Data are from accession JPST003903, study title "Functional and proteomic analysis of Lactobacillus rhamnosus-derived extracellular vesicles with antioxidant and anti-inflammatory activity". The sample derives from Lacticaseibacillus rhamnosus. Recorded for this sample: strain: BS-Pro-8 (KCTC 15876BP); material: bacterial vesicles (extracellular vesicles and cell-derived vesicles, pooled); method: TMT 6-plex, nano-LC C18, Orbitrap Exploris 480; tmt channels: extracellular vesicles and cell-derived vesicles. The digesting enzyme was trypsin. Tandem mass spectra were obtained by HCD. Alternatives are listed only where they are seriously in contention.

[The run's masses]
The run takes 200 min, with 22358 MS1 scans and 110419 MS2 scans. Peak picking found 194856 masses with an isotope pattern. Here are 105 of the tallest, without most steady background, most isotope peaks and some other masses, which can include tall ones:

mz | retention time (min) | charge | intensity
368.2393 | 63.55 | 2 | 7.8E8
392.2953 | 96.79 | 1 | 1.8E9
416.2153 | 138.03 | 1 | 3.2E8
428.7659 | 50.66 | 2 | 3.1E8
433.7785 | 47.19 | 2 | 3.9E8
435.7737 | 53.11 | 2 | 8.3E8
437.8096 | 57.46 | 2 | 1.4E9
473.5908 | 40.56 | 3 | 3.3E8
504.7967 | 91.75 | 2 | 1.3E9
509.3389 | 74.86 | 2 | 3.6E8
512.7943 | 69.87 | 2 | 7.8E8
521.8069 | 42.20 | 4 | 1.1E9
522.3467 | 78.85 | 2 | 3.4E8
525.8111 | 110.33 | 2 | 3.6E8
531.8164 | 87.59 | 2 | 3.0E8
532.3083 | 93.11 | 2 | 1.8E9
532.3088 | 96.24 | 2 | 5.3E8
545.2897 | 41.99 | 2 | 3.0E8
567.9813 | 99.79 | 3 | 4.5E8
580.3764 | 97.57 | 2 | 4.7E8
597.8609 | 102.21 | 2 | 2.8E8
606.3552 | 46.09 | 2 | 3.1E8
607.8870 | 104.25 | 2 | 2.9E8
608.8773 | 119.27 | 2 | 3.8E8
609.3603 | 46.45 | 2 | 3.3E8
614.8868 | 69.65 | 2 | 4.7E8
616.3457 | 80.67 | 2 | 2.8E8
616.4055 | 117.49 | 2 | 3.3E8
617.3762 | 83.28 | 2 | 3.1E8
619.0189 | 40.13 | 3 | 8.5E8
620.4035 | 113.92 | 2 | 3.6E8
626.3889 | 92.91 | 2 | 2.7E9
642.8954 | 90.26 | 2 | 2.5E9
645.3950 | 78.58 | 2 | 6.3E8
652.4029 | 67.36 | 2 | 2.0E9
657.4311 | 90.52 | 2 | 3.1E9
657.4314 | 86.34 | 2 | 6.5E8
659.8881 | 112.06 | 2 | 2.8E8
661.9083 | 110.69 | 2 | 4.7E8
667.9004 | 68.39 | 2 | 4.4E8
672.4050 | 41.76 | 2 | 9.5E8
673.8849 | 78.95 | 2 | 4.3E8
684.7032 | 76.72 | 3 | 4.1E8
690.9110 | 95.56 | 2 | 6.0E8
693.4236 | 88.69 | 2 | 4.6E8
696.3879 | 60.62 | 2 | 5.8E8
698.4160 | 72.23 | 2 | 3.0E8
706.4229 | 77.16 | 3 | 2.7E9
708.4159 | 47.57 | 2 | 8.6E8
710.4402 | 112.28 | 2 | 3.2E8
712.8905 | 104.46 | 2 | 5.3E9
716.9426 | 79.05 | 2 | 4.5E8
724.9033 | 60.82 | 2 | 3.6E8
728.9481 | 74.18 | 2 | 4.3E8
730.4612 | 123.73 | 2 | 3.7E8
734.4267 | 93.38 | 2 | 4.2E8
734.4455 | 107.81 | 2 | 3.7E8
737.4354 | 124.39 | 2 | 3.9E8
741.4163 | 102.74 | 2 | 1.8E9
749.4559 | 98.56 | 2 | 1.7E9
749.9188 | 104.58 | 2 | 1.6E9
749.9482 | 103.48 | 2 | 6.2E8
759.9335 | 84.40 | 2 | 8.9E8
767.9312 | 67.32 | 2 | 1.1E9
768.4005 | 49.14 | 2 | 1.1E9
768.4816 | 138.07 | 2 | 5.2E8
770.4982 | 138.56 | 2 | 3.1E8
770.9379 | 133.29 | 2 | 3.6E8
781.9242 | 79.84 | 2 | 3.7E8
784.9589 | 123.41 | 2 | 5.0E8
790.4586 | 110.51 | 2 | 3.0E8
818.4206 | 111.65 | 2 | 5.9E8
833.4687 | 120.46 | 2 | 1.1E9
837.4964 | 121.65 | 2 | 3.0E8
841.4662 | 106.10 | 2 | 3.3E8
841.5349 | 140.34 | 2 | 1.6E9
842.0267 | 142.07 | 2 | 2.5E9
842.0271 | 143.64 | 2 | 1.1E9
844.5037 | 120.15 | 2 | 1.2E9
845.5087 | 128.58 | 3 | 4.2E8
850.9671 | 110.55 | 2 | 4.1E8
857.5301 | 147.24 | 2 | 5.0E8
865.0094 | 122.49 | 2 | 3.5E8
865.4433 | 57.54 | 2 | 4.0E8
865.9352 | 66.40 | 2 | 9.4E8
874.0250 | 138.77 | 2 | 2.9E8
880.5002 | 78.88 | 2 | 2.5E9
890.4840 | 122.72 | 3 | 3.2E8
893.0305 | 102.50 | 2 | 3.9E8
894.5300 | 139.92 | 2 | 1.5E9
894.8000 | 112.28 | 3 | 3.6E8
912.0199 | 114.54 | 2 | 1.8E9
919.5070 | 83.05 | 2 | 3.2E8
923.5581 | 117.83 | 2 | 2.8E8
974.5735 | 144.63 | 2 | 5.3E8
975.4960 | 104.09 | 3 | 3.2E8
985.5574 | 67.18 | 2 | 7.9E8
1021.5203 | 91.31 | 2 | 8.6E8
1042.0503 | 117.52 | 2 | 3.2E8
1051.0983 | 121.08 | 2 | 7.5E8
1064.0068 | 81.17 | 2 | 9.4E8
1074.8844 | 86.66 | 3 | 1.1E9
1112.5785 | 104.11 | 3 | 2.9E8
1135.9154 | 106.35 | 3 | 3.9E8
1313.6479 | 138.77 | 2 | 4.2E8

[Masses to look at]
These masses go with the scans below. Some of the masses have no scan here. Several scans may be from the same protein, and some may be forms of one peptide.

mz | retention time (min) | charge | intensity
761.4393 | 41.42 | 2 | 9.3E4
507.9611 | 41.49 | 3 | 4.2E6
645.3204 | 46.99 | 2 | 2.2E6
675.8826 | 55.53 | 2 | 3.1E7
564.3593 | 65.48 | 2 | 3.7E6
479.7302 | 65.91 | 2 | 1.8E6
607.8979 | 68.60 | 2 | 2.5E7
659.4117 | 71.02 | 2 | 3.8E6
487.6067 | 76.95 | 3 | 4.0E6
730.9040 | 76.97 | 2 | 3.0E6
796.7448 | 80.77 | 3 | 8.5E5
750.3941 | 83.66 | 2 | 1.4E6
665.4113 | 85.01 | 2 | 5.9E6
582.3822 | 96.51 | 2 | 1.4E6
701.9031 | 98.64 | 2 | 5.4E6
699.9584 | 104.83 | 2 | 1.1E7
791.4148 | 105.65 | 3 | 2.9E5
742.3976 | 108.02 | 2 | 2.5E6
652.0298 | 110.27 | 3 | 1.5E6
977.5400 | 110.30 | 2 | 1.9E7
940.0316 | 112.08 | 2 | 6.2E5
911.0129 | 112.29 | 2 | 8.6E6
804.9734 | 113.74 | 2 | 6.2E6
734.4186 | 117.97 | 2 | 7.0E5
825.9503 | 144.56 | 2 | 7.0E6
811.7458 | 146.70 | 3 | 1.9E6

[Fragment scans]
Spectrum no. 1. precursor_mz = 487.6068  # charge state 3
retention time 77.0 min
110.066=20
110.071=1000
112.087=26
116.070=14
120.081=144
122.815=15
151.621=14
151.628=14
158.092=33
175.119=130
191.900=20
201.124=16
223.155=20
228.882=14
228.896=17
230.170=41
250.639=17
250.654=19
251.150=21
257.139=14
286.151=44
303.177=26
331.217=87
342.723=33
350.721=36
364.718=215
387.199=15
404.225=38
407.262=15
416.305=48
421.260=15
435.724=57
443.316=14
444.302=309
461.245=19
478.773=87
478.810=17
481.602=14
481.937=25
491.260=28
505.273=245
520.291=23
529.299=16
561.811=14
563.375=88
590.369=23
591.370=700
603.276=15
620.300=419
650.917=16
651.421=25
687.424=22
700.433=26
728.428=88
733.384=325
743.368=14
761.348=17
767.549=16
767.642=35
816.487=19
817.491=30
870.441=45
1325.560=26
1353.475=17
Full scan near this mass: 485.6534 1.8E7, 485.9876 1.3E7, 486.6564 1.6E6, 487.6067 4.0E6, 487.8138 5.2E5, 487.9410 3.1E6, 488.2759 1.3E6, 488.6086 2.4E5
Labelled peaks: 175.119 -> y1 +R; 303.177 -> y2 +Q; 404.225 -> y3 +T; 505.273 -> y4 +T; 620.300 -> y5 +D; 733.384 -> y6 +L; 870.441 -> y7 +H; 435.724 -> y7²⁺; 331.217 -> b1 +[+229.1629]-T; 444.302 -> b2 +I; 591.370 -> b3 +F; 728.428 -> b4 +H; 364.718 -> b4²⁺; 421.260 -> b5²⁺ +L; 478.773 -> b6²⁺ +D; 529.299 -> b7²⁺ +T; 158.092 -> y1-NH3; 286.151 -> y2-NH3; 387.199 -> y3-NH3; 603.276 -> y5-NH3; 520.291 -> b7-H2O²⁺; 416.305 -> a2; 563.375 -> a3; 700.433 -> a4; 481.602 -> precursor-H2O³⁺; 223.155 -> internal HL-CO; 251.150 -> internal HL; 110.071 -> immonium H; 112.087 -> immonium R-NH3; 120.081 -> immonium F; 230.170 -> whole tag
Rank 1: [+229.1629]-TIFHLDTTQR (confidence 99%)
Protein: Sulfur reduction protein DsrE (CYJ91_05620, A0AAP8J0F7)

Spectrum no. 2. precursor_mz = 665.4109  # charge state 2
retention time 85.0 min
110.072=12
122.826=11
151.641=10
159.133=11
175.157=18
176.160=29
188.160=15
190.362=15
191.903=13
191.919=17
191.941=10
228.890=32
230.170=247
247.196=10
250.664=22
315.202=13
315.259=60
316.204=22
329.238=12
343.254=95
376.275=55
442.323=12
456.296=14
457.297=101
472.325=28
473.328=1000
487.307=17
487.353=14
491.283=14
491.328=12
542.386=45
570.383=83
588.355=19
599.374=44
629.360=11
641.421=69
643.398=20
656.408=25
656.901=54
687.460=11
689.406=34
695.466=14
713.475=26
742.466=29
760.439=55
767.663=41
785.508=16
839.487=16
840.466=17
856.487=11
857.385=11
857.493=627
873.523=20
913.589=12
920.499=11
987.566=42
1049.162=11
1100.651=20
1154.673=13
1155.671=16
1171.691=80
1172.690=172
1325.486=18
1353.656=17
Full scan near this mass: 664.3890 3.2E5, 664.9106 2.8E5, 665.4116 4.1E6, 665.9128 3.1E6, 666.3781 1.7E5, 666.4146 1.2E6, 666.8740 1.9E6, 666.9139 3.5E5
Labelled peaks: 376.275 -> y1 +K[+229.1629]; 473.328 -> y2 +P; 588.355 -> y3 +D; 689.406 -> y4 +T; 760.439 -> y5 +A; 873.523 -> y6 +L; 987.566 -> y7 +N; 343.254 -> b1 +[+229.1629]-L; 457.297 -> b2 +N; 570.383 -> b3 +L; 641.421 -> b4 +A; 742.466 -> b5 +T; 857.493 -> b6 +D; 839.487 -> b6-H2O; 840.466 -> b6-NH3; 315.259 -> a1; 542.386 -> a3; 656.408 -> precursor-H2O²⁺; 656.901 -> precursor-NH3²⁺; 230.170 -> whole tag
Rank 1: [+229.1629]-LNLATDPK[+229.1629] (confidence 99%)
Protein: cysteine-S-conjugate beta-lyase (H0N82_12210, A0A853J6Z2)

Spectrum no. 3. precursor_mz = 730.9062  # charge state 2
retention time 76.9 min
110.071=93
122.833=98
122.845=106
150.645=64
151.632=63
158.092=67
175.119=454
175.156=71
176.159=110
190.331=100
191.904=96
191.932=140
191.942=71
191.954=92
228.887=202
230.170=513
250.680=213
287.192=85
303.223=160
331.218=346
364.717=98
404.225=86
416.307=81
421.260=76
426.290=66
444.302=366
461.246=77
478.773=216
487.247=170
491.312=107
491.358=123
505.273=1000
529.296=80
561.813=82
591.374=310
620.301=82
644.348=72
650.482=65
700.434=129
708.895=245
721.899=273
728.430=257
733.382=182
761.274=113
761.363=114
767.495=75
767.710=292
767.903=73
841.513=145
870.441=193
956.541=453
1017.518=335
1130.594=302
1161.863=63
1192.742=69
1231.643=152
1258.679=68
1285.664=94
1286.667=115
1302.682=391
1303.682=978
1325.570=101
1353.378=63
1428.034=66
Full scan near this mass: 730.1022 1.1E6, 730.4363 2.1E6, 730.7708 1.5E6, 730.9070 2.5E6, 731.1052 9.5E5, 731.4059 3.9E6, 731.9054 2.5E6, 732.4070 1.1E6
The same neutral mass as scan 1, in a different charge state and at about the same time. Shared peaks include that scan's b6²⁺, b7²⁺, y1, y3, y4, y5, y6 and y7.
Labelled peaks: 175.119 -> y1 +R; 404.225 -> y3 +TQ; 505.273 -> y4 +T; 620.301 -> y5 +D; 733.382 -> y6 +L; 870.441 -> y7 +H; 1017.518 -> y8 +F; 1130.594 -> y9 +I; 331.218 -> b1 +[+229.1629]-T; 444.302 -> b2 +I; 591.374 -> b3 +F; 728.430 -> b4 +H; 841.513 -> b5 +L; 421.260 -> b5²⁺; 956.541 -> b6 +D; 478.773 -> b6²⁺; 529.296 -> b7²⁺ +T; 158.092 -> y1-NH3; 426.290 -> b2-H2O; 303.223 -> a1; 416.307 -> a2; 700.434 -> a4; 721.899 -> precursor-H2O²⁺; 110.071 -> immonium H; 230.170 -> whole tag
Rank 1: [+229.1629]-TIFHLDTTQR (confidence 99%)
Protein: Sulfur reduction protein DsrE (CYJ91_05620, A0AAP8J0F7)

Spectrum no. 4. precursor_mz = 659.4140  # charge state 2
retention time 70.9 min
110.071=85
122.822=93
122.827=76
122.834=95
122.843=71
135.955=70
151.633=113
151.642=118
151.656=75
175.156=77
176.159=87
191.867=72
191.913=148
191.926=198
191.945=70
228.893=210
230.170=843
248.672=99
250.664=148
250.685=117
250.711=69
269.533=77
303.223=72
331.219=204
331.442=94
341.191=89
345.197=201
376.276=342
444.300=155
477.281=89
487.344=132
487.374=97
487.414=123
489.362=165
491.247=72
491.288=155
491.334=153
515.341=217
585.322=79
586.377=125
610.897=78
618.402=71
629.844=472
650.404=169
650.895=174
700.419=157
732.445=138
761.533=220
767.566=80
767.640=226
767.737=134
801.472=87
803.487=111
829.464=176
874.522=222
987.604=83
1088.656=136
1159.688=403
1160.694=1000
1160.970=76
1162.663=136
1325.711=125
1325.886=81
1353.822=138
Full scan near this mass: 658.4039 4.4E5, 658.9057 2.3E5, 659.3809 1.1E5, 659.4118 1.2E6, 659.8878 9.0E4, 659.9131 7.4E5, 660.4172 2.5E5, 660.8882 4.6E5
Labelled peaks: 376.276 -> y1 +K[+229.1629]; 489.362 -> y2 +I; 618.402 -> y3 +E; 732.445 -> y4 +N; 803.487 -> y5 +A; 874.522 -> y6 +A; 987.604 -> y7 +L; 331.219 -> b1 +[+229.1629]-T; 444.300 -> b2 +L; 515.341 -> b3 +A; 586.377 -> b4 +A; 700.419 -> b5 +N; 829.464 -> b6 +E; 303.223 -> a1; 487.344 -> a3; 801.472 -> a6; 650.404 -> precursor-H2O²⁺; 650.895 -> precursor-NH3²⁺; 230.170 -> whole tag
Rank 1: [+229.1629]-TLAANEIK[+229.1629] (confidence 99%)
Protein: cysteine-S-conjugate beta-lyase (H0N82_12210, A0A853J6Z2)

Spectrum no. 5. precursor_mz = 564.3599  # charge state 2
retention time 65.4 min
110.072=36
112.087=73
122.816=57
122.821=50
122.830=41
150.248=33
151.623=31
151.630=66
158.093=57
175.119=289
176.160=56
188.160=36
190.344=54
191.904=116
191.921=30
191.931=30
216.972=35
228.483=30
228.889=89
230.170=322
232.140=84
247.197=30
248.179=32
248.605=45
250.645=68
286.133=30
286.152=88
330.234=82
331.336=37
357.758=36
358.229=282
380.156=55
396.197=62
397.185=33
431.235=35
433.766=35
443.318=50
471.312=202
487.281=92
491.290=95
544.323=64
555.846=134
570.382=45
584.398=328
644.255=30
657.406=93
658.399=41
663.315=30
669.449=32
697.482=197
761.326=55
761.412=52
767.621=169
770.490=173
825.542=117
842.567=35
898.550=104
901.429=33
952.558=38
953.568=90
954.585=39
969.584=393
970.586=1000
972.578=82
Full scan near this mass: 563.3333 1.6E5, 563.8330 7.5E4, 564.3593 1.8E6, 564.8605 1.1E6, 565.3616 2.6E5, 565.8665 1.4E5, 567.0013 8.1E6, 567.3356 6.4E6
Labelled peaks: 175.119 -> y1 +R; 431.235 -> y3 +QQ; 544.323 -> y4 +L; 657.406 -> y5 +L; 770.490 -> y6 +I; 358.229 -> b1 +[+229.1629]-Q; 471.312 -> b2 +I; 584.398 -> b3 +L; 697.482 -> b4 +L; 825.542 -> b5 +Q; 158.093 -> y1-NH3; 286.152 -> y2-NH3; 330.234 -> a1; 443.318 -> a2; 555.846 -> precursor-NH3²⁺; 112.087 -> immonium R-NH3; 230.170 -> whole tag
Rank 1: [+229.1629]-QILLQQR (confidence 50%); [+229.1629]-QLLLQQR (confidence 50%)
The sequence fits with Ile and with Leu.
Protein: NUDIX domain-containing protein (E6L36_04050, A0AB74ICJ7)

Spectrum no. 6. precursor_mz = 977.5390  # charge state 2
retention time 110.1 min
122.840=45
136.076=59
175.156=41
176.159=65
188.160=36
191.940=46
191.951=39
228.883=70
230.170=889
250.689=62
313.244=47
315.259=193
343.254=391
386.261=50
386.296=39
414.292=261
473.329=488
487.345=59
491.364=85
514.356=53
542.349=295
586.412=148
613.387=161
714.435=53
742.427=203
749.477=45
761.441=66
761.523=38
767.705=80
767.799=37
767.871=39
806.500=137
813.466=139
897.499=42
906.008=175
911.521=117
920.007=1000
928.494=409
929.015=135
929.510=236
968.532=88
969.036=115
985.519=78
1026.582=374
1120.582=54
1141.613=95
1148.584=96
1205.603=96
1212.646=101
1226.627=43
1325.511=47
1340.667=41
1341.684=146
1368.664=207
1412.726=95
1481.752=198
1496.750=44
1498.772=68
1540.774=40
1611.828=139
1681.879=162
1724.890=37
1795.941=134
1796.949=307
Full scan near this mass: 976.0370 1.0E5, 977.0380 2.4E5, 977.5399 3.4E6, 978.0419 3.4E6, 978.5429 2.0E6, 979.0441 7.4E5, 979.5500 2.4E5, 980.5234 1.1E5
Labelled peaks: 473.329 -> y2 +K[+229.1629]P; 586.412 -> y3 +I; 749.477 -> y4 +Y; 806.500 -> y5 +G; 1026.582 -> y7 +GY; 1141.613 -> y8 +D; 1212.646 -> y9 +A; 1341.684 -> y10 +E; 1412.726 -> y11 +A; 1540.774 -> y12 +Q; 1611.828 -> y13 +A; 343.254 -> b1 +[+229.1629]-I; 414.292 -> b2 +A; 542.349 -> b3 +Q; 613.387 -> b4 +A; 742.427 -> b5 +E; 813.466 -> b6 +A; 928.494 -> b7 +D; 985.519 -> b8 +G; 1148.584 -> b9 +Y; 1205.603 -> b10 +G; 1368.664 -> b11 +Y; 1481.752 -> b12 +I; 920.007 -> b13²⁺ +K[+229.1629]; 315.259 -> a1; 386.296 -> a2; 514.356 -> a3; 714.435 -> a5; 1120.582 -> a9; 1340.667 -> a11; 968.532 -> precursor-H2O²⁺; 969.036 -> precursor-NH3²⁺; 136.076 -> immonium Y; 230.170 -> whole tag
Rank 1: [+229.1629]-IAQAEADGYGYIK[+229.1629]P (confidence 99%)
Protein: Sulfur reduction protein DsrE (CYJ91_05620, A0AAP8J0F7)

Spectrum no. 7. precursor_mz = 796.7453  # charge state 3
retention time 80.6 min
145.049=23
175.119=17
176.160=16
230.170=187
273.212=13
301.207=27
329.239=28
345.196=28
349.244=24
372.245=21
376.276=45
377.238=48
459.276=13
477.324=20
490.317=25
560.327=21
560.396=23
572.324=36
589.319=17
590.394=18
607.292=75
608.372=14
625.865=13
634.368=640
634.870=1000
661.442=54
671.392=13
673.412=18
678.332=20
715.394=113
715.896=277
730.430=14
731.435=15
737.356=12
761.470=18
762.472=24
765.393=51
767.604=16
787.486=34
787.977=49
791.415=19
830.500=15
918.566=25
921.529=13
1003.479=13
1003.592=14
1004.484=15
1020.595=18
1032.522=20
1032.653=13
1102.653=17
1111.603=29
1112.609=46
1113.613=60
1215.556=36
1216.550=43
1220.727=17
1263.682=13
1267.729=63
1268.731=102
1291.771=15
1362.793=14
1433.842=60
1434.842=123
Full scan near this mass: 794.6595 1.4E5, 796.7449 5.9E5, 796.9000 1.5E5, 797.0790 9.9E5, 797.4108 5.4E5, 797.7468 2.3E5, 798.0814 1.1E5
Labelled peaks: 175.119 -> y1 +R; 737.356 -> y7; 608.372 -> b3 +[+229.1629]-QLH; 1003.479 -> y10-H2O; 1004.484 -> y10-NH3; 230.170 -> whole tag
Rank 1: [+229.1629]-QLHPVDTSLM[+15.9949]GQVAGEAAYR (confidence 60%)
Protein: cysteine-S-conjugate beta-lyase (H0N82_12210, A0A853J6Z2), if the peptide is right
Further peaks fit a co-eluting peptide: [+229.1629]-AASTLGVTAVNK[+229.1629] [z=2] - 372.245 -> b2; 376.276 -> y1; 459.276 -> b3; 490.317 -> y2; 560.327 -> b4; 673.412 -> b5; 730.430 -> b6; 761.470 -> y5

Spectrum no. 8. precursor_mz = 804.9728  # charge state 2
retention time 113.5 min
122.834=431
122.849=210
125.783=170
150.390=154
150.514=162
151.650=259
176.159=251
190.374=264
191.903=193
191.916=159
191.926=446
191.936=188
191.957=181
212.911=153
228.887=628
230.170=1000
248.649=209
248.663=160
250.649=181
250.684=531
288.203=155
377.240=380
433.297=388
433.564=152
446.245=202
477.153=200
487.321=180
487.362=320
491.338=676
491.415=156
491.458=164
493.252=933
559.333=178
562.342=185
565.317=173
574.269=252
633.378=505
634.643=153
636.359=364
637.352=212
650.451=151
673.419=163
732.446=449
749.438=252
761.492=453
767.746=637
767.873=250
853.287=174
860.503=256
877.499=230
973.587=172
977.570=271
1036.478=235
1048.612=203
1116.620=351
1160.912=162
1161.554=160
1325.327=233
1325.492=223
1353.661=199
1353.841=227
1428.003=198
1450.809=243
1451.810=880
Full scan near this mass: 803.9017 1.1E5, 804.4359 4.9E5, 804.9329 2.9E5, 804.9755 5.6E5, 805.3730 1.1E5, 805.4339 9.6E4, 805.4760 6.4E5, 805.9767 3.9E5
Labelled peaks: 433.297 -> y2 +GK[+229.1629]; 562.342 -> y3 +E; 633.378 -> y4 +A; 732.446 -> y5 +V; 860.503 -> y6 +Q; 973.587 -> y7 +L; 377.240 -> b1 +[+229.1629]-F; 565.317 -> b3 +TS; 636.359 -> b4 +A; 749.438 -> b5 +L; 877.499 -> b6 +Q; 230.170 -> whole tag
Rank 1: [+229.1629]-FTSALQVAEGK[+229.1629] (confidence 99%)
Protein: cysteine-S-conjugate beta-lyase (H0N82_12210, A0A853J6Z2)

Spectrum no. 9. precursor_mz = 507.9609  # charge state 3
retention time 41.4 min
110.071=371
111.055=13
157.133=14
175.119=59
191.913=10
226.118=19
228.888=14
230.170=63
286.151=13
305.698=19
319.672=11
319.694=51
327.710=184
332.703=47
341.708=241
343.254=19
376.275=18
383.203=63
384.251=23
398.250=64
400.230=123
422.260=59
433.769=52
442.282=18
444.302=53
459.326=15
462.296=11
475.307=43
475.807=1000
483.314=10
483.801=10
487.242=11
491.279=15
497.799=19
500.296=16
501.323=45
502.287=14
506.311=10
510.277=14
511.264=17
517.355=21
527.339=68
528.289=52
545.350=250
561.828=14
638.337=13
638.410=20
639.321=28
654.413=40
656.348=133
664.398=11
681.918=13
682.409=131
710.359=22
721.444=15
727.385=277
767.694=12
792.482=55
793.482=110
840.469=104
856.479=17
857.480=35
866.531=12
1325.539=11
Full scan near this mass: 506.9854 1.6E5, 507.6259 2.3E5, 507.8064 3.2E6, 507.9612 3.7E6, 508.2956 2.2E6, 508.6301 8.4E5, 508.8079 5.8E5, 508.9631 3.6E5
Labelled peaks: 175.119 -> y1 +R; 400.230 -> y3 +PQ; 528.289 -> y4 +Q; 656.348 -> y5 +Q; 727.385 -> y6 +A; 840.469 -> y7 +L; 343.254 -> b1 +[+229.1629]-L; 444.302 -> b2 +T; 545.350 -> b3 +T; 682.409 -> b4 +H; 341.708 -> b4²⁺; 398.250 -> b5²⁺ +L; 866.531 -> b6 +A; 433.769 -> b6²⁺; 497.799 -> b7²⁺ +Q; 561.828 -> b8²⁺ +Q; 286.151 -> y2-NH3; 383.203 -> y3-NH3; 510.277 -> y4-H2O; 511.264 -> y4-NH3; 639.321 -> y5-NH3; 710.359 -> y6-NH3; 527.339 -> b3-H2O; 664.398 -> b4-H2O; 332.703 -> b4-H2O²⁺; 517.355 -> a3; 654.413 -> a4; 502.287 -> precursor-NH3³⁺; 226.118 -> internal QP; 110.071 -> immonium H; 230.170 -> whole tag
Rank 1: [+229.1629]-LTTHLAQQPQR (confidence 99%)
Protein: cysteine-S-conjugate beta-lyase (H0N82_12210, A0A853J6Z2)

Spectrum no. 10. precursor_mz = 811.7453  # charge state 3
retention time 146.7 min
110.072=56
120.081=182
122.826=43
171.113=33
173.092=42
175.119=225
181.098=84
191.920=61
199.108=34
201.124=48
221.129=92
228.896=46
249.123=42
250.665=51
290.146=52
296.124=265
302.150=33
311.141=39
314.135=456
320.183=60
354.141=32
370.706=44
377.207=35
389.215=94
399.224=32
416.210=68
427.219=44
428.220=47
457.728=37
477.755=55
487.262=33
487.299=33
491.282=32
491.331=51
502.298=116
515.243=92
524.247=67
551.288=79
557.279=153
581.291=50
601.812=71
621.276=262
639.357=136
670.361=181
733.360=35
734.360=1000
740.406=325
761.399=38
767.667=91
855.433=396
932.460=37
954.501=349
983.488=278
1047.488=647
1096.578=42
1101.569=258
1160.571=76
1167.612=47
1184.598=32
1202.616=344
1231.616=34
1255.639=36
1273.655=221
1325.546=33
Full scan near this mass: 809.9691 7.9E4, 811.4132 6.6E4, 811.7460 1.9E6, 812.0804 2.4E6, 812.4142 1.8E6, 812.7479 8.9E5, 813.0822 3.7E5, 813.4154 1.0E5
Labelled peaks: 175.119 -> y1 +R; 290.146 -> y2 +D; 389.215 -> y3 +V; 502.298 -> y4 +L; 639.357 -> y5 +H; 320.183 -> y5²⁺; 740.406 -> y6 +T; 370.706 -> y6²⁺; 855.433 -> y7 +D; 428.220 -> y7²⁺; 954.501 -> y8 +V; 477.755 -> y8²⁺; 1101.569 -> y9 +F; 551.288 -> y9²⁺; 1202.616 -> y10 +T; 601.812 -> y10²⁺; 1273.655 -> y11 +A; 377.207 -> b1 +[+229.1629]-M[+15.9949]; 621.276 -> b3 +ED; 734.360 -> b4 +L; 932.460 -> b6 +PT; 1047.488 -> b7 +D; 1160.571 -> b8 +I; 1231.616 -> b9 +A; 1184.598 -> y10-H2O; 1255.639 -> y11-H2O; 557.279 -> b3-CH4SO; 670.361 -> b4-CH4SO; 983.488 -> b7-CH4SO; 1096.578 -> b8-CH4SO; 1167.612 -> b9-CH4SO; 171.113 -> internal PT-CO; 173.092 -> internal AT; 181.098 -> internal PT-H2O; 199.108 -> internal PT; 221.129 -> internal TF-CO; 249.123 -> internal TF; 296.124 -> internal PTD-H2O; 314.135 -> internal PTD; 354.141 -> internal DTH; 427.219 -> internal DLPT; 110.072 -> immonium H; 120.081 -> immonium F
Rank 1: [+229.1629]-M[+15.9949]EDLPTDIATFVDTHLVDR (confidence 99%)
Protein: cysteine-S-conjugate beta-lyase (H0N82_12210, A0A853J6Z2)

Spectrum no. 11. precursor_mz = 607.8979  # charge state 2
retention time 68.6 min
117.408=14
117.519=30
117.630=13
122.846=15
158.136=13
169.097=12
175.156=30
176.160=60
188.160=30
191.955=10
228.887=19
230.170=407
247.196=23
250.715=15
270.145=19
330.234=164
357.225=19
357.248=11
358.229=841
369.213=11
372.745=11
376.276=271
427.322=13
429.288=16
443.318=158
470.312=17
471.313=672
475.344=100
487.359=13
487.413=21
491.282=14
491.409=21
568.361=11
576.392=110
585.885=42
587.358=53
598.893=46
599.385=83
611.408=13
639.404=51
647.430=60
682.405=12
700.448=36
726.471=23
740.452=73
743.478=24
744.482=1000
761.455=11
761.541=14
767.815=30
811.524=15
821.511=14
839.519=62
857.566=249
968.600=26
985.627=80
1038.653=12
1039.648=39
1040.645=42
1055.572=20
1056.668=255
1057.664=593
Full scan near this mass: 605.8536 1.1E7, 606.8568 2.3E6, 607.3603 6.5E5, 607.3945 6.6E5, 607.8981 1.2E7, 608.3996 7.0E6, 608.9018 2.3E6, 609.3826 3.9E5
Labelled peaks: 376.276 -> y1 +K[+229.1629]; 475.344 -> y2 +V; 576.392 -> y3 +T; 647.430 -> y4 +A; 744.482 -> y5 +P; 372.745 -> y5²⁺; 857.566 -> y6 +L; 429.288 -> y6²⁺; 358.229 -> b1 +[+229.1629]-Q; 471.313 -> b2 +L; 568.361 -> b3 +P; 639.404 -> b4 +A; 740.452 -> b5 +T; 839.519 -> b6 +V; 726.471 -> y5-H2O; 821.511 -> b6-H2O; 330.234 -> a1; 443.318 -> a2; 611.408 -> a4; 811.524 -> a6; 598.893 -> precursor-H2O²⁺; 599.385 -> precursor-NH3²⁺; 169.097 -> internal PA; 270.145 -> internal PAT; 369.213 -> internal PATV; 230.170 -> whole tag
Rank 1: [+229.1629]-QLPATVK[+229.1629] (confidence 90%)
Protein: Sulfur reduction protein DsrE (CYJ91_05620, A0AAP8J0F7)

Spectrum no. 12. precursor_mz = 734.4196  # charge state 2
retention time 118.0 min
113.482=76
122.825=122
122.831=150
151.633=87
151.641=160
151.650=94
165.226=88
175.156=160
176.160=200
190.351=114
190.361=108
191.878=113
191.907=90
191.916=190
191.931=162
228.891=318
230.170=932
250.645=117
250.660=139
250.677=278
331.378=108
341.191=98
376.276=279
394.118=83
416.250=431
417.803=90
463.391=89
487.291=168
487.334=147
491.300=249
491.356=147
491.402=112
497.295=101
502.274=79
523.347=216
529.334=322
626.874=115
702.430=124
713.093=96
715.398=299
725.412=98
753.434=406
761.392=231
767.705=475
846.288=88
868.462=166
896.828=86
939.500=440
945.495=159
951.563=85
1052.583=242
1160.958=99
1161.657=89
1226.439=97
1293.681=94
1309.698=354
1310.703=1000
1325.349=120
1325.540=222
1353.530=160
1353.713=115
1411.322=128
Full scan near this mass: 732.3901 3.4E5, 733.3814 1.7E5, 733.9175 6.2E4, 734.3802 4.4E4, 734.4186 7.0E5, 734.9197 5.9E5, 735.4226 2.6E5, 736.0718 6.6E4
Labelled peaks: 376.276 -> y1 +K[+229.1629]; 523.347 -> y2 +F; 753.434 -> y4 +TE; 868.462 -> y5 +D; 939.500 -> y6 +A; 1052.583 -> y7 +I; 416.250 -> b1 +[+229.1629]-W; 529.334 -> b2 +I; 715.398 -> b4 +AD; 945.495 -> b6 +TE; 725.412 -> precursor-H2O²⁺; 230.170 -> whole tag
Rank 1: [+229.1629]-WIADTEFK[+229.1629] (confidence 99%)
Protein: cysteine-S-conjugate beta-lyase (H0N82_12210, A0A853J6Z2)

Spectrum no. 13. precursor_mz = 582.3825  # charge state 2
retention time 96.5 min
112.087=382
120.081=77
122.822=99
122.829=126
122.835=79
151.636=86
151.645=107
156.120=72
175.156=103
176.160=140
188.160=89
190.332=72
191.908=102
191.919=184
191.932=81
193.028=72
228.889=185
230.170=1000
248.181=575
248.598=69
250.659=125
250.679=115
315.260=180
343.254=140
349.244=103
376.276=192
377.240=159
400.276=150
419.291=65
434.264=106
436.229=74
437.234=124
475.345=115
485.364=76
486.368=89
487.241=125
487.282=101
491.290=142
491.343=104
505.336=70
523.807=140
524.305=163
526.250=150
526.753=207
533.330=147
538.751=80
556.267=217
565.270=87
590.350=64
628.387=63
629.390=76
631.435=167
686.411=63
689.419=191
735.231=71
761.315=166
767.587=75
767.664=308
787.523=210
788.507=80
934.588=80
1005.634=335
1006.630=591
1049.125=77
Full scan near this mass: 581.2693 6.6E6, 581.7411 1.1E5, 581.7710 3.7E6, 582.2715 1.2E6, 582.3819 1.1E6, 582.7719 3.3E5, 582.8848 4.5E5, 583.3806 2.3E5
Labelled peaks: 376.276 -> y1 +K[+229.1629]; 475.345 -> y2 +V; 631.435 -> y4 +GV; 787.523 -> y6 +GV; 377.240 -> b1 +[+229.1629]-F; 434.264 -> b2 +G; 533.330 -> b3 +V; 590.350 -> b4 +G; 689.419 -> b5 +V; 349.244 -> a1; 505.336 -> a3; 120.081 -> immonium F; 230.170 -> whole tag
Rank 1: [+229.1629]-FGVGVVK[+229.1629] (confidence 99%)
Protein: cysteine-S-conjugate beta-lyase (H0N82_12210, A0A853J6Z2)

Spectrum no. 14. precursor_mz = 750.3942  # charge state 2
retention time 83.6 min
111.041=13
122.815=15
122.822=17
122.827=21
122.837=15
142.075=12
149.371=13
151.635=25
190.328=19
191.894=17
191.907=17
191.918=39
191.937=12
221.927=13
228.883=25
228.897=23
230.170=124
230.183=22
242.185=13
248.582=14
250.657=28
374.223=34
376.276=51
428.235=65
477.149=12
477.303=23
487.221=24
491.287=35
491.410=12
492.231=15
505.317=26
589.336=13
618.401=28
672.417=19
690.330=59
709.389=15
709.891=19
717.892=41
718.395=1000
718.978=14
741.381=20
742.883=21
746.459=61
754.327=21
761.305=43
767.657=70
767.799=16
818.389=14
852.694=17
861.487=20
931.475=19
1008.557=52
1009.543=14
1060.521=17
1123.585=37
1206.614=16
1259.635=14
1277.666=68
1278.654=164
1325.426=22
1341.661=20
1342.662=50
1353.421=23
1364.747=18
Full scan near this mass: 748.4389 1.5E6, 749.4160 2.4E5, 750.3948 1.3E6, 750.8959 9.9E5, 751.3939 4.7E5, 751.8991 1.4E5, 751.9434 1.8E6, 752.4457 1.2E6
Labelled peaks: 376.276 -> y1 +K[+229.1629]; 505.317 -> y2 +E; 618.401 -> y3 +L; 746.459 -> y4 +Q; 861.487 -> y5 +D; 1008.557 -> y6 +F; 1123.585 -> y7 +D; 492.231 -> b2 +[+229.1629]-M[+15.9949]D; 754.327 -> b4 +FD; 428.235 -> b2-CH4SO; 690.330 -> b4-CH4SO; 818.389 -> b5-CH4SO; 931.475 -> b6-CH4SO; 718.395 -> precursor-CH4SO²⁺; 741.381 -> precursor-H2O²⁺; 230.170 -> whole tag
Rank 1: [+229.1629]-M[+15.9949]DFDQLEK[+229.1629] (confidence 90%)
Protein: cysteine-S-conjugate beta-lyase (H0N82_12210, A0A853J6Z2)

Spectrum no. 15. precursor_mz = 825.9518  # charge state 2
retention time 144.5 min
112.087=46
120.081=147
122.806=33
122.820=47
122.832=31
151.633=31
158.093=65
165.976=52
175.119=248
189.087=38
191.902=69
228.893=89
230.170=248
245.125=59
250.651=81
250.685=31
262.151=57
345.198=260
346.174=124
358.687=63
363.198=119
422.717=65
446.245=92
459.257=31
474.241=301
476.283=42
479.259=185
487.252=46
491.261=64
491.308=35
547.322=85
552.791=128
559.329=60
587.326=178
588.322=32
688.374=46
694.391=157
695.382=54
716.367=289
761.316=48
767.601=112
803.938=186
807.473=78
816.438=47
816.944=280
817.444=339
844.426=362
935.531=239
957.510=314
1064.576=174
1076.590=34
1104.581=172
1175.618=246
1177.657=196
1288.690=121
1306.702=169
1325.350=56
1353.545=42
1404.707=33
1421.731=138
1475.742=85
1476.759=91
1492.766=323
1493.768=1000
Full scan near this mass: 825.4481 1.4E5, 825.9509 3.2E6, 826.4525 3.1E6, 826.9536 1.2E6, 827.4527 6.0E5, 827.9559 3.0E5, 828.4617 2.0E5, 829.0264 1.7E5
Labelled peaks: 175.119 -> y1 +R; 262.151 -> y2 +S; 363.198 -> y3 +T; 476.283 -> y4 +I; 547.322 -> y5 +A; 694.391 -> y6 +F; 807.473 -> y7 +L; 935.531 -> y8 +Q; 1064.576 -> y9 +E; 1177.657 -> y10 +L; 1306.702 -> y11 +E; 345.198 -> b1 +[+229.1629]-D; 474.241 -> b2 +E; 587.326 -> b3 +L; 716.367 -> b4 +E; 844.426 -> b5 +Q; 957.510 -> b6 +L; 1104.581 -> b7 +F; 1175.618 -> b8 +A; 1288.690 -> b9 +I; 158.093 -> y1-NH3; 245.125 -> y2-NH3; 346.174 -> y3-NH3; 459.257 -> y4-NH3; 446.245 -> a2; 559.329 -> a3; 688.374 -> a4; 1076.590 -> a7; 816.944 -> precursor-H2O²⁺; 817.444 -> precursor-NH3²⁺; 189.087 -> internal TS; 112.087 -> immonium R-NH3; 120.081 -> immonium F; 230.170 -> whole tag
Rank 1: [+229.1629]-DELEQLFAITSR (confidence 99%)
Protein: cysteine-S-conjugate beta-lyase (H0N82_12210, A0A853J6Z2)

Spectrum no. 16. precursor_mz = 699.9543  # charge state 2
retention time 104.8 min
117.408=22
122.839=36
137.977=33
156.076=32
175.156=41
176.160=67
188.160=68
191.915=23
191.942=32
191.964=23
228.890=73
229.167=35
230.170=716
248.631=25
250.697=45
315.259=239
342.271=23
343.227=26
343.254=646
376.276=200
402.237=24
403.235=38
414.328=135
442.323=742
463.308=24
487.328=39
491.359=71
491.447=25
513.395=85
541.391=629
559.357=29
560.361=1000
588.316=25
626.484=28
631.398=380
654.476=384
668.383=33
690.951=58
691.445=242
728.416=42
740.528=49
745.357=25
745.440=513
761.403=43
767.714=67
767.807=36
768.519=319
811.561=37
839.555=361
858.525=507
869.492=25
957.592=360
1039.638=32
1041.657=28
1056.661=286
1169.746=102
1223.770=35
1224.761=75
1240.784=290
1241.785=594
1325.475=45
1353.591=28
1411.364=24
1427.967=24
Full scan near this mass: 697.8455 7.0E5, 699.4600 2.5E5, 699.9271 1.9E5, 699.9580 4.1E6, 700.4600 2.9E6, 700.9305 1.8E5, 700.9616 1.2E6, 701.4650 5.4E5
Labelled peaks: 376.276 -> y1 +K[+229.1629]; 463.308 -> y2 +S; 560.361 -> y3 +P; 631.398 -> y4 +A; 745.440 -> y5 +N; 858.525 -> y6 +L; 957.592 -> y7 +V; 1056.661 -> y8 +V; 343.254 -> b1 +[+229.1629]-L; 442.323 -> b2 +V; 541.391 -> b3 +V; 654.476 -> b4 +L; 768.519 -> b5 +N; 839.555 -> b6 +A; 728.416 -> y5-NH3; 1039.638 -> y8-NH3; 315.259 -> a1; 414.328 -> a2; 513.395 -> a3; 626.484 -> a4; 740.528 -> a5; 811.561 -> a6; 690.951 -> precursor-H2O²⁺; 691.445 -> precursor-NH3²⁺; 230.170 -> whole tag
Rank 1: [+229.1629]-LVVLNAPSK[+229.1629] (confidence 90%)
Protein: cysteine-S-conjugate beta-lyase (H0N82_12210, A0A853J6Z2)

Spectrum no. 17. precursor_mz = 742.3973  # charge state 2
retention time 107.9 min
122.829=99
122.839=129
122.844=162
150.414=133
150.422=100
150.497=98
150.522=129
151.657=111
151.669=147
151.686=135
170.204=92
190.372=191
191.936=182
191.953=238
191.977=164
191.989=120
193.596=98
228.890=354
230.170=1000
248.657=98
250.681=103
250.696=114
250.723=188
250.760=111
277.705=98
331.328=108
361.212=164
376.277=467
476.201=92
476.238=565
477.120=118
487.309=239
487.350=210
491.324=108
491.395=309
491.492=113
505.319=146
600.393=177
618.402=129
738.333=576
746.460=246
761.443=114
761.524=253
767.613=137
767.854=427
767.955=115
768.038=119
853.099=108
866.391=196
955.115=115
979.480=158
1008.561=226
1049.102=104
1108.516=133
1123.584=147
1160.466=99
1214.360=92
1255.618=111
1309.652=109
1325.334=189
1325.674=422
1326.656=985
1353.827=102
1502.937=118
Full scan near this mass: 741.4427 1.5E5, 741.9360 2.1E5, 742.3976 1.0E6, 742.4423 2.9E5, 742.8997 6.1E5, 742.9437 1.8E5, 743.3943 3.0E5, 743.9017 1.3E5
Relative to scan 14, the neutral mass is about 15.99 Da lighter. Recurring here: scan 14's y1, y2, y3, y4, y6 and y7. Shifted by that mass: scan 14's b2 to 476.238, b4 to 738.333.
Labelled peaks: 376.277 -> y1 +K[+229.1629]; 505.319 -> y2 +E; 618.402 -> y3 +L; 746.460 -> y4 +Q; 1008.561 -> y6 +FD; 1123.584 -> y7 +D; 361.212 -> b1 +[+229.1629]-M; 476.238 -> b2 +D; 738.333 -> b4 +FD; 866.391 -> b5 +Q; 979.480 -> b6 +L; 1108.516 -> b7 +E; 487.309 -> y2-H2O; 600.393 -> y3-H2O; 230.170 -> whole tag
Rank 1: [+229.1629]-MDFDQLEK[+229.1629] (confidence 99%)
Protein: cysteine-S-conjugate beta-lyase (H0N82_12210, A0A853J6Z2)

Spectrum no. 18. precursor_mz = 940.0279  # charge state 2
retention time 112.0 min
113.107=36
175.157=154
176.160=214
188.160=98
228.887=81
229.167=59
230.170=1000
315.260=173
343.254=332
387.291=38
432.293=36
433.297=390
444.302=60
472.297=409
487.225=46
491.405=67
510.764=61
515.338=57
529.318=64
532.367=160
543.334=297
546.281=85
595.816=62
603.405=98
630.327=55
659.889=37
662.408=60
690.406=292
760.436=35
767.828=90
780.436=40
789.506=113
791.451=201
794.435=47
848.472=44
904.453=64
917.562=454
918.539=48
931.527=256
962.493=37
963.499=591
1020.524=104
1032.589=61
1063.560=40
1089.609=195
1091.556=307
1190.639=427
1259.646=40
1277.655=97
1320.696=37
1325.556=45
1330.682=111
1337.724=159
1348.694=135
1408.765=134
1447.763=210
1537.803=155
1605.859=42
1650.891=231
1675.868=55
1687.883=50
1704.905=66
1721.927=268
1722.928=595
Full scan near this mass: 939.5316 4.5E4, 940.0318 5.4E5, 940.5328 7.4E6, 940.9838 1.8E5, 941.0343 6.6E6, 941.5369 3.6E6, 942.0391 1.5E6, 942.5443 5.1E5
Labelled peaks: 1277.655 -> b10; 1348.694 -> b11 +A; 1447.763 -> b12 +V; 1704.905 -> b14 +TR; 1259.646 -> b10-H2O; 1330.682 -> b11-H2O; 1687.883 -> b14-NH3; 1320.696 -> a11
Rank 1: [+229.1629]-IANISAM[+15.9949]PYAAVTRR (confidence 60%)
Protein: ImmA/IrrE family metallo-endopeptidase (HWN39_07590, A0A7Y7QG51), if the peptide is right

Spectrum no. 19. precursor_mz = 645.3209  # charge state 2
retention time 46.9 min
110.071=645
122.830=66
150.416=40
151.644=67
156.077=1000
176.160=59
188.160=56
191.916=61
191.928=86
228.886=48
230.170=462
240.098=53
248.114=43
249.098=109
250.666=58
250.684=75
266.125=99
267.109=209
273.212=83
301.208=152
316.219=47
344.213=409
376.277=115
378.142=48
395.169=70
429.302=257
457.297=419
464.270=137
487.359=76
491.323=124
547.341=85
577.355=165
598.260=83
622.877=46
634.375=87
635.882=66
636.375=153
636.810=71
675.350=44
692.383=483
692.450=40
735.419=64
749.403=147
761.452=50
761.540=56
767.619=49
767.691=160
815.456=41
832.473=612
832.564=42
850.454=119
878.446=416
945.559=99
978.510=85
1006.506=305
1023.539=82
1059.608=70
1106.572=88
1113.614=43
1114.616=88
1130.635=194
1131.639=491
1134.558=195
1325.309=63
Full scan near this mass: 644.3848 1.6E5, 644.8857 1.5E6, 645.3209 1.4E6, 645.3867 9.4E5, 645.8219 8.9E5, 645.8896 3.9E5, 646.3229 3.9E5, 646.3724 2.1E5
Labelled peaks: 156.077 -> y1 +H; 598.260 -> y5; 301.208 -> b1 +[+229.1629]-A; 464.270 -> b2 +Y; 577.355 -> b3 +L; 692.383 -> b4 +D; 749.403 -> b5 +G; 878.446 -> b6 +E; 1006.506 -> b7 +Q; 1134.558 -> b8 +Q; 266.125 -> y2-H2O; 267.109 -> y2-NH3; 395.169 -> y3-NH3; 273.212 -> a1; 850.454 -> a6; 978.510 -> a7; 1106.572 -> a8; 636.810 -> precursor-NH3²⁺; 110.071 -> immonium H; 230.170 -> whole tag
Rank 1: [+229.1629]-AYLDGEQQH (confidence 99%)
Protein: NUDIX domain-containing protein (E6L36_04050, A0AB74ICJ7)
Further peaks fit a co-eluting peptide: [+229.1629]-NLPTSGNK[+229.1629] [z=2] - 376.277 -> y1; 457.297 -> b2; 547.341 -> y3; 634.375 -> y4; 735.419 -> y5; 832.473 -> y6; 945.559 -> y7

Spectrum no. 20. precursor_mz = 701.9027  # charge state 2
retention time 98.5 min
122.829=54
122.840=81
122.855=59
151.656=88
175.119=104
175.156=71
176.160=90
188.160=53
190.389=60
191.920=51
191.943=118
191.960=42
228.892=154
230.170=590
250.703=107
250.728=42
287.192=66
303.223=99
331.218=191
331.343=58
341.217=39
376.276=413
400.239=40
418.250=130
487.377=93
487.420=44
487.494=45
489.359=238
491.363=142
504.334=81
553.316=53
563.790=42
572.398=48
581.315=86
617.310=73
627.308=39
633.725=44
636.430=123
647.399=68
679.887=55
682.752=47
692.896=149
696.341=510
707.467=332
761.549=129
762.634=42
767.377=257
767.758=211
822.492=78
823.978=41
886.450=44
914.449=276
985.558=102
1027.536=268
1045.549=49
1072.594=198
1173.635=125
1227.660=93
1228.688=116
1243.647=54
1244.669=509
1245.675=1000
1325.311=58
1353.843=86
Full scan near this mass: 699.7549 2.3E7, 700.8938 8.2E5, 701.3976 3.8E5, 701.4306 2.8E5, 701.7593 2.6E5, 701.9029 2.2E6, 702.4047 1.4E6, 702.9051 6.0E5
Labelled peaks: 376.276 -> y1 +K[+229.1629]; 489.359 -> y2 +I; 636.430 -> y3 +F; 707.467 -> y4 +A; 822.492 -> y5 +D; 985.558 -> y6 +Y; 1072.594 -> y7 +S; 331.218 -> b1 +[+229.1629]-T; 418.250 -> b2 +S; 581.315 -> b3 +Y; 696.341 -> b4 +D; 767.377 -> b5 +A; 914.449 -> b6 +F; 1027.536 -> b7 +I; 400.239 -> b2-H2O; 303.223 -> a1; 553.316 -> a3; 886.450 -> a6; 692.896 -> precursor-H2O²⁺; 230.170 -> whole tag
Rank 1: [+229.1629]-TSYDAFIK[+229.1629] (confidence 99%)
Protein: cysteine-S-conjugate beta-lyase (H0N82_12210, A0A853J6Z2)

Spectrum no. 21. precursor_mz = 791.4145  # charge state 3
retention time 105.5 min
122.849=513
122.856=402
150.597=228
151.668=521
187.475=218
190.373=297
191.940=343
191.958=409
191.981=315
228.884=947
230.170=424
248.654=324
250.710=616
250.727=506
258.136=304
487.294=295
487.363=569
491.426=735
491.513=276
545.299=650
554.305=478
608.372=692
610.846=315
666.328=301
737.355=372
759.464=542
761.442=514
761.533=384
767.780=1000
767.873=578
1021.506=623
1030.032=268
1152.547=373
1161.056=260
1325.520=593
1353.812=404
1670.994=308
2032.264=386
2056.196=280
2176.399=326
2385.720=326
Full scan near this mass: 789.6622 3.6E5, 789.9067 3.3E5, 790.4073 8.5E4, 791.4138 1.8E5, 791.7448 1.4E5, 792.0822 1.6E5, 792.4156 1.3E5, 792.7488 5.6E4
Labelled peaks: 737.355 -> y7; 1021.506 -> y10 +GQV; 1152.547 -> y11 +M; 608.372 -> b3 +[+229.1629]-QLH; 554.305 -> b8²⁺; 610.846 -> b9²⁺ +L; 545.299 -> b8-H2O²⁺; 230.170 -> whole tag
Rank 1: [+229.1629]-QLHPVDTSLMGQVAGEAAYR (confidence 90%)
Protein: cysteine-S-conjugate beta-lyase (H0N82_12210, A0A853J6Z2)

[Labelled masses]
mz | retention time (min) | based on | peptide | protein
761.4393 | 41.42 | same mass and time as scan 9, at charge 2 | [+229.1629]-LTTHLAQQPQR | cysteine-S-conjugate beta-lyase (A0A853J6Z2)
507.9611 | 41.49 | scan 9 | [+229.1629]-LTTHLAQQPQR | cysteine-S-conjugate beta-lyase (A0A853J6Z2)
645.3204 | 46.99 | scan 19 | [+229.1629]-AYLDGEQQH | NUDIX domain-containing protein (A0AB74ICJ7)
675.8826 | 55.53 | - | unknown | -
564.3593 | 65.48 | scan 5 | [+229.1629]-QILLQQR (I or L uncertain) | NUDIX domain-containing protein (A0AB74ICJ7)
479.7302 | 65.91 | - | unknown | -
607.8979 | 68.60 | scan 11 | [+229.1629]-QLPATVK[+229.1629] | Sulfur reduction protein DsrE (A0AAP8J0F7)
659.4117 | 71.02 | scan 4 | [+229.1629]-TLAANEIK[+229.1629] | cysteine-S-conjugate beta-lyase (A0A853J6Z2)
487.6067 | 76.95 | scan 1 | [+229.1629]-TIFHLDTTQR | Sulfur reduction protein DsrE (A0AAP8J0F7)
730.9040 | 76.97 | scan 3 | [+229.1629]-TIFHLDTTQR | Sulfur reduction protein DsrE (A0AAP8J0F7)
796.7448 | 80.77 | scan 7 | [+229.1629]-QLHPVDTSLM[+15.9949]GQVAGEAAYR (uncertain) | cysteine-S-conjugate beta-lyase (A0A853J6Z2), if the peptide is right
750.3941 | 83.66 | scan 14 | [+229.1629]-M[+15.9949]DFDQLEK[+229.1629] | cysteine-S-conjugate beta-lyase (A0A853J6Z2)
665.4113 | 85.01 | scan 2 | [+229.1629]-LNLATDPK[+229.1629] | cysteine-S-conjugate beta-lyase (A0A853J6Z2)
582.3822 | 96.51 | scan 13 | [+229.1629]-FGVGVVK[+229.1629] | cysteine-S-conjugate beta-lyase (A0A853J6Z2)
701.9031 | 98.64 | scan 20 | [+229.1629]-TSYDAFIK[+229.1629] | cysteine-S-conjugate beta-lyase (A0A853J6Z2)
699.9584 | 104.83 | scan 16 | [+229.1629]-LVVLNAPSK[+229.1629] | cysteine-S-conjugate beta-lyase (A0A853J6Z2)
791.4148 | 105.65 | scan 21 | [+229.1629]-QLHPVDTSLMGQVAGEAAYR | cysteine-S-conjugate beta-lyase (A0A853J6Z2)
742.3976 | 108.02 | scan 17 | [+229.1629]-MDFDQLEK[+229.1629] | cysteine-S-conjugate beta-lyase (A0A853J6Z2)
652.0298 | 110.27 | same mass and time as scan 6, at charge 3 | [+229.1629]-IAQAEADGYGYIK[+229.1629]P | Sulfur reduction protein DsrE (A0AAP8J0F7)
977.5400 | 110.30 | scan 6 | [+229.1629]-IAQAEADGYGYIK[+229.1629]P | Sulfur reduction protein DsrE (A0AAP8J0F7)
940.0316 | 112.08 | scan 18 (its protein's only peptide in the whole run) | [+229.1629]-IANISAM[+15.9949]PYAAVTRR (uncertain) | ImmA/IrrE family metallo-endopeptidase (A0A7Y7QG51), if the peptide is right (rests on one peptide)
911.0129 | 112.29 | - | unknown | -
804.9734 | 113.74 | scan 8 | [+229.1629]-FTSALQVAEGK[+229.1629] | cysteine-S-conjugate beta-lyase (A0A853J6Z2)
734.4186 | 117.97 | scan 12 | [+229.1629]-WIADTEFK[+229.1629] | cysteine-S-conjugate beta-lyase (A0A853J6Z2)
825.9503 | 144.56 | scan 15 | [+229.1629]-DELEQLFAITSR | cysteine-S-conjugate beta-lyase (A0A853J6Z2)
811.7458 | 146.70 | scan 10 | [+229.1629]-M[+15.9949]EDLPTDIATFVDTHLVDR | cysteine-S-conjugate beta-lyase (A0A853J6Z2)

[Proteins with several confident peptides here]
- Scans 1, 3, 6 and 11: 3 peptides of Sulfur reduction protein DsrE (CYJ91_05620, A0AAP8J0F7). These scans cover residues 5-14, 79-85 and 94-107 of its 107 residues.
- Scans 2, 4, 8, 9, 10, 12, 13, 14, 15, 16, 17, 20 and 21: 12 peptides of cysteine-S-conjugate beta-lyase (H0N82_12210, A0A853J6Z2). These scans cover residues 1-19, 43-50, 100-106, 157-172, 190-201, 222-232, 237-245, 266-293, 376-383 and 392-402 of its 402 residues. Scan 7 may belong here too.
- Scans 5 and 19: 2 peptides of NUDIX domain-containing protein (E6L36_04050, A0AB74ICJ7). These scans cover residues 32-38 and 147-155 of its 155 residues.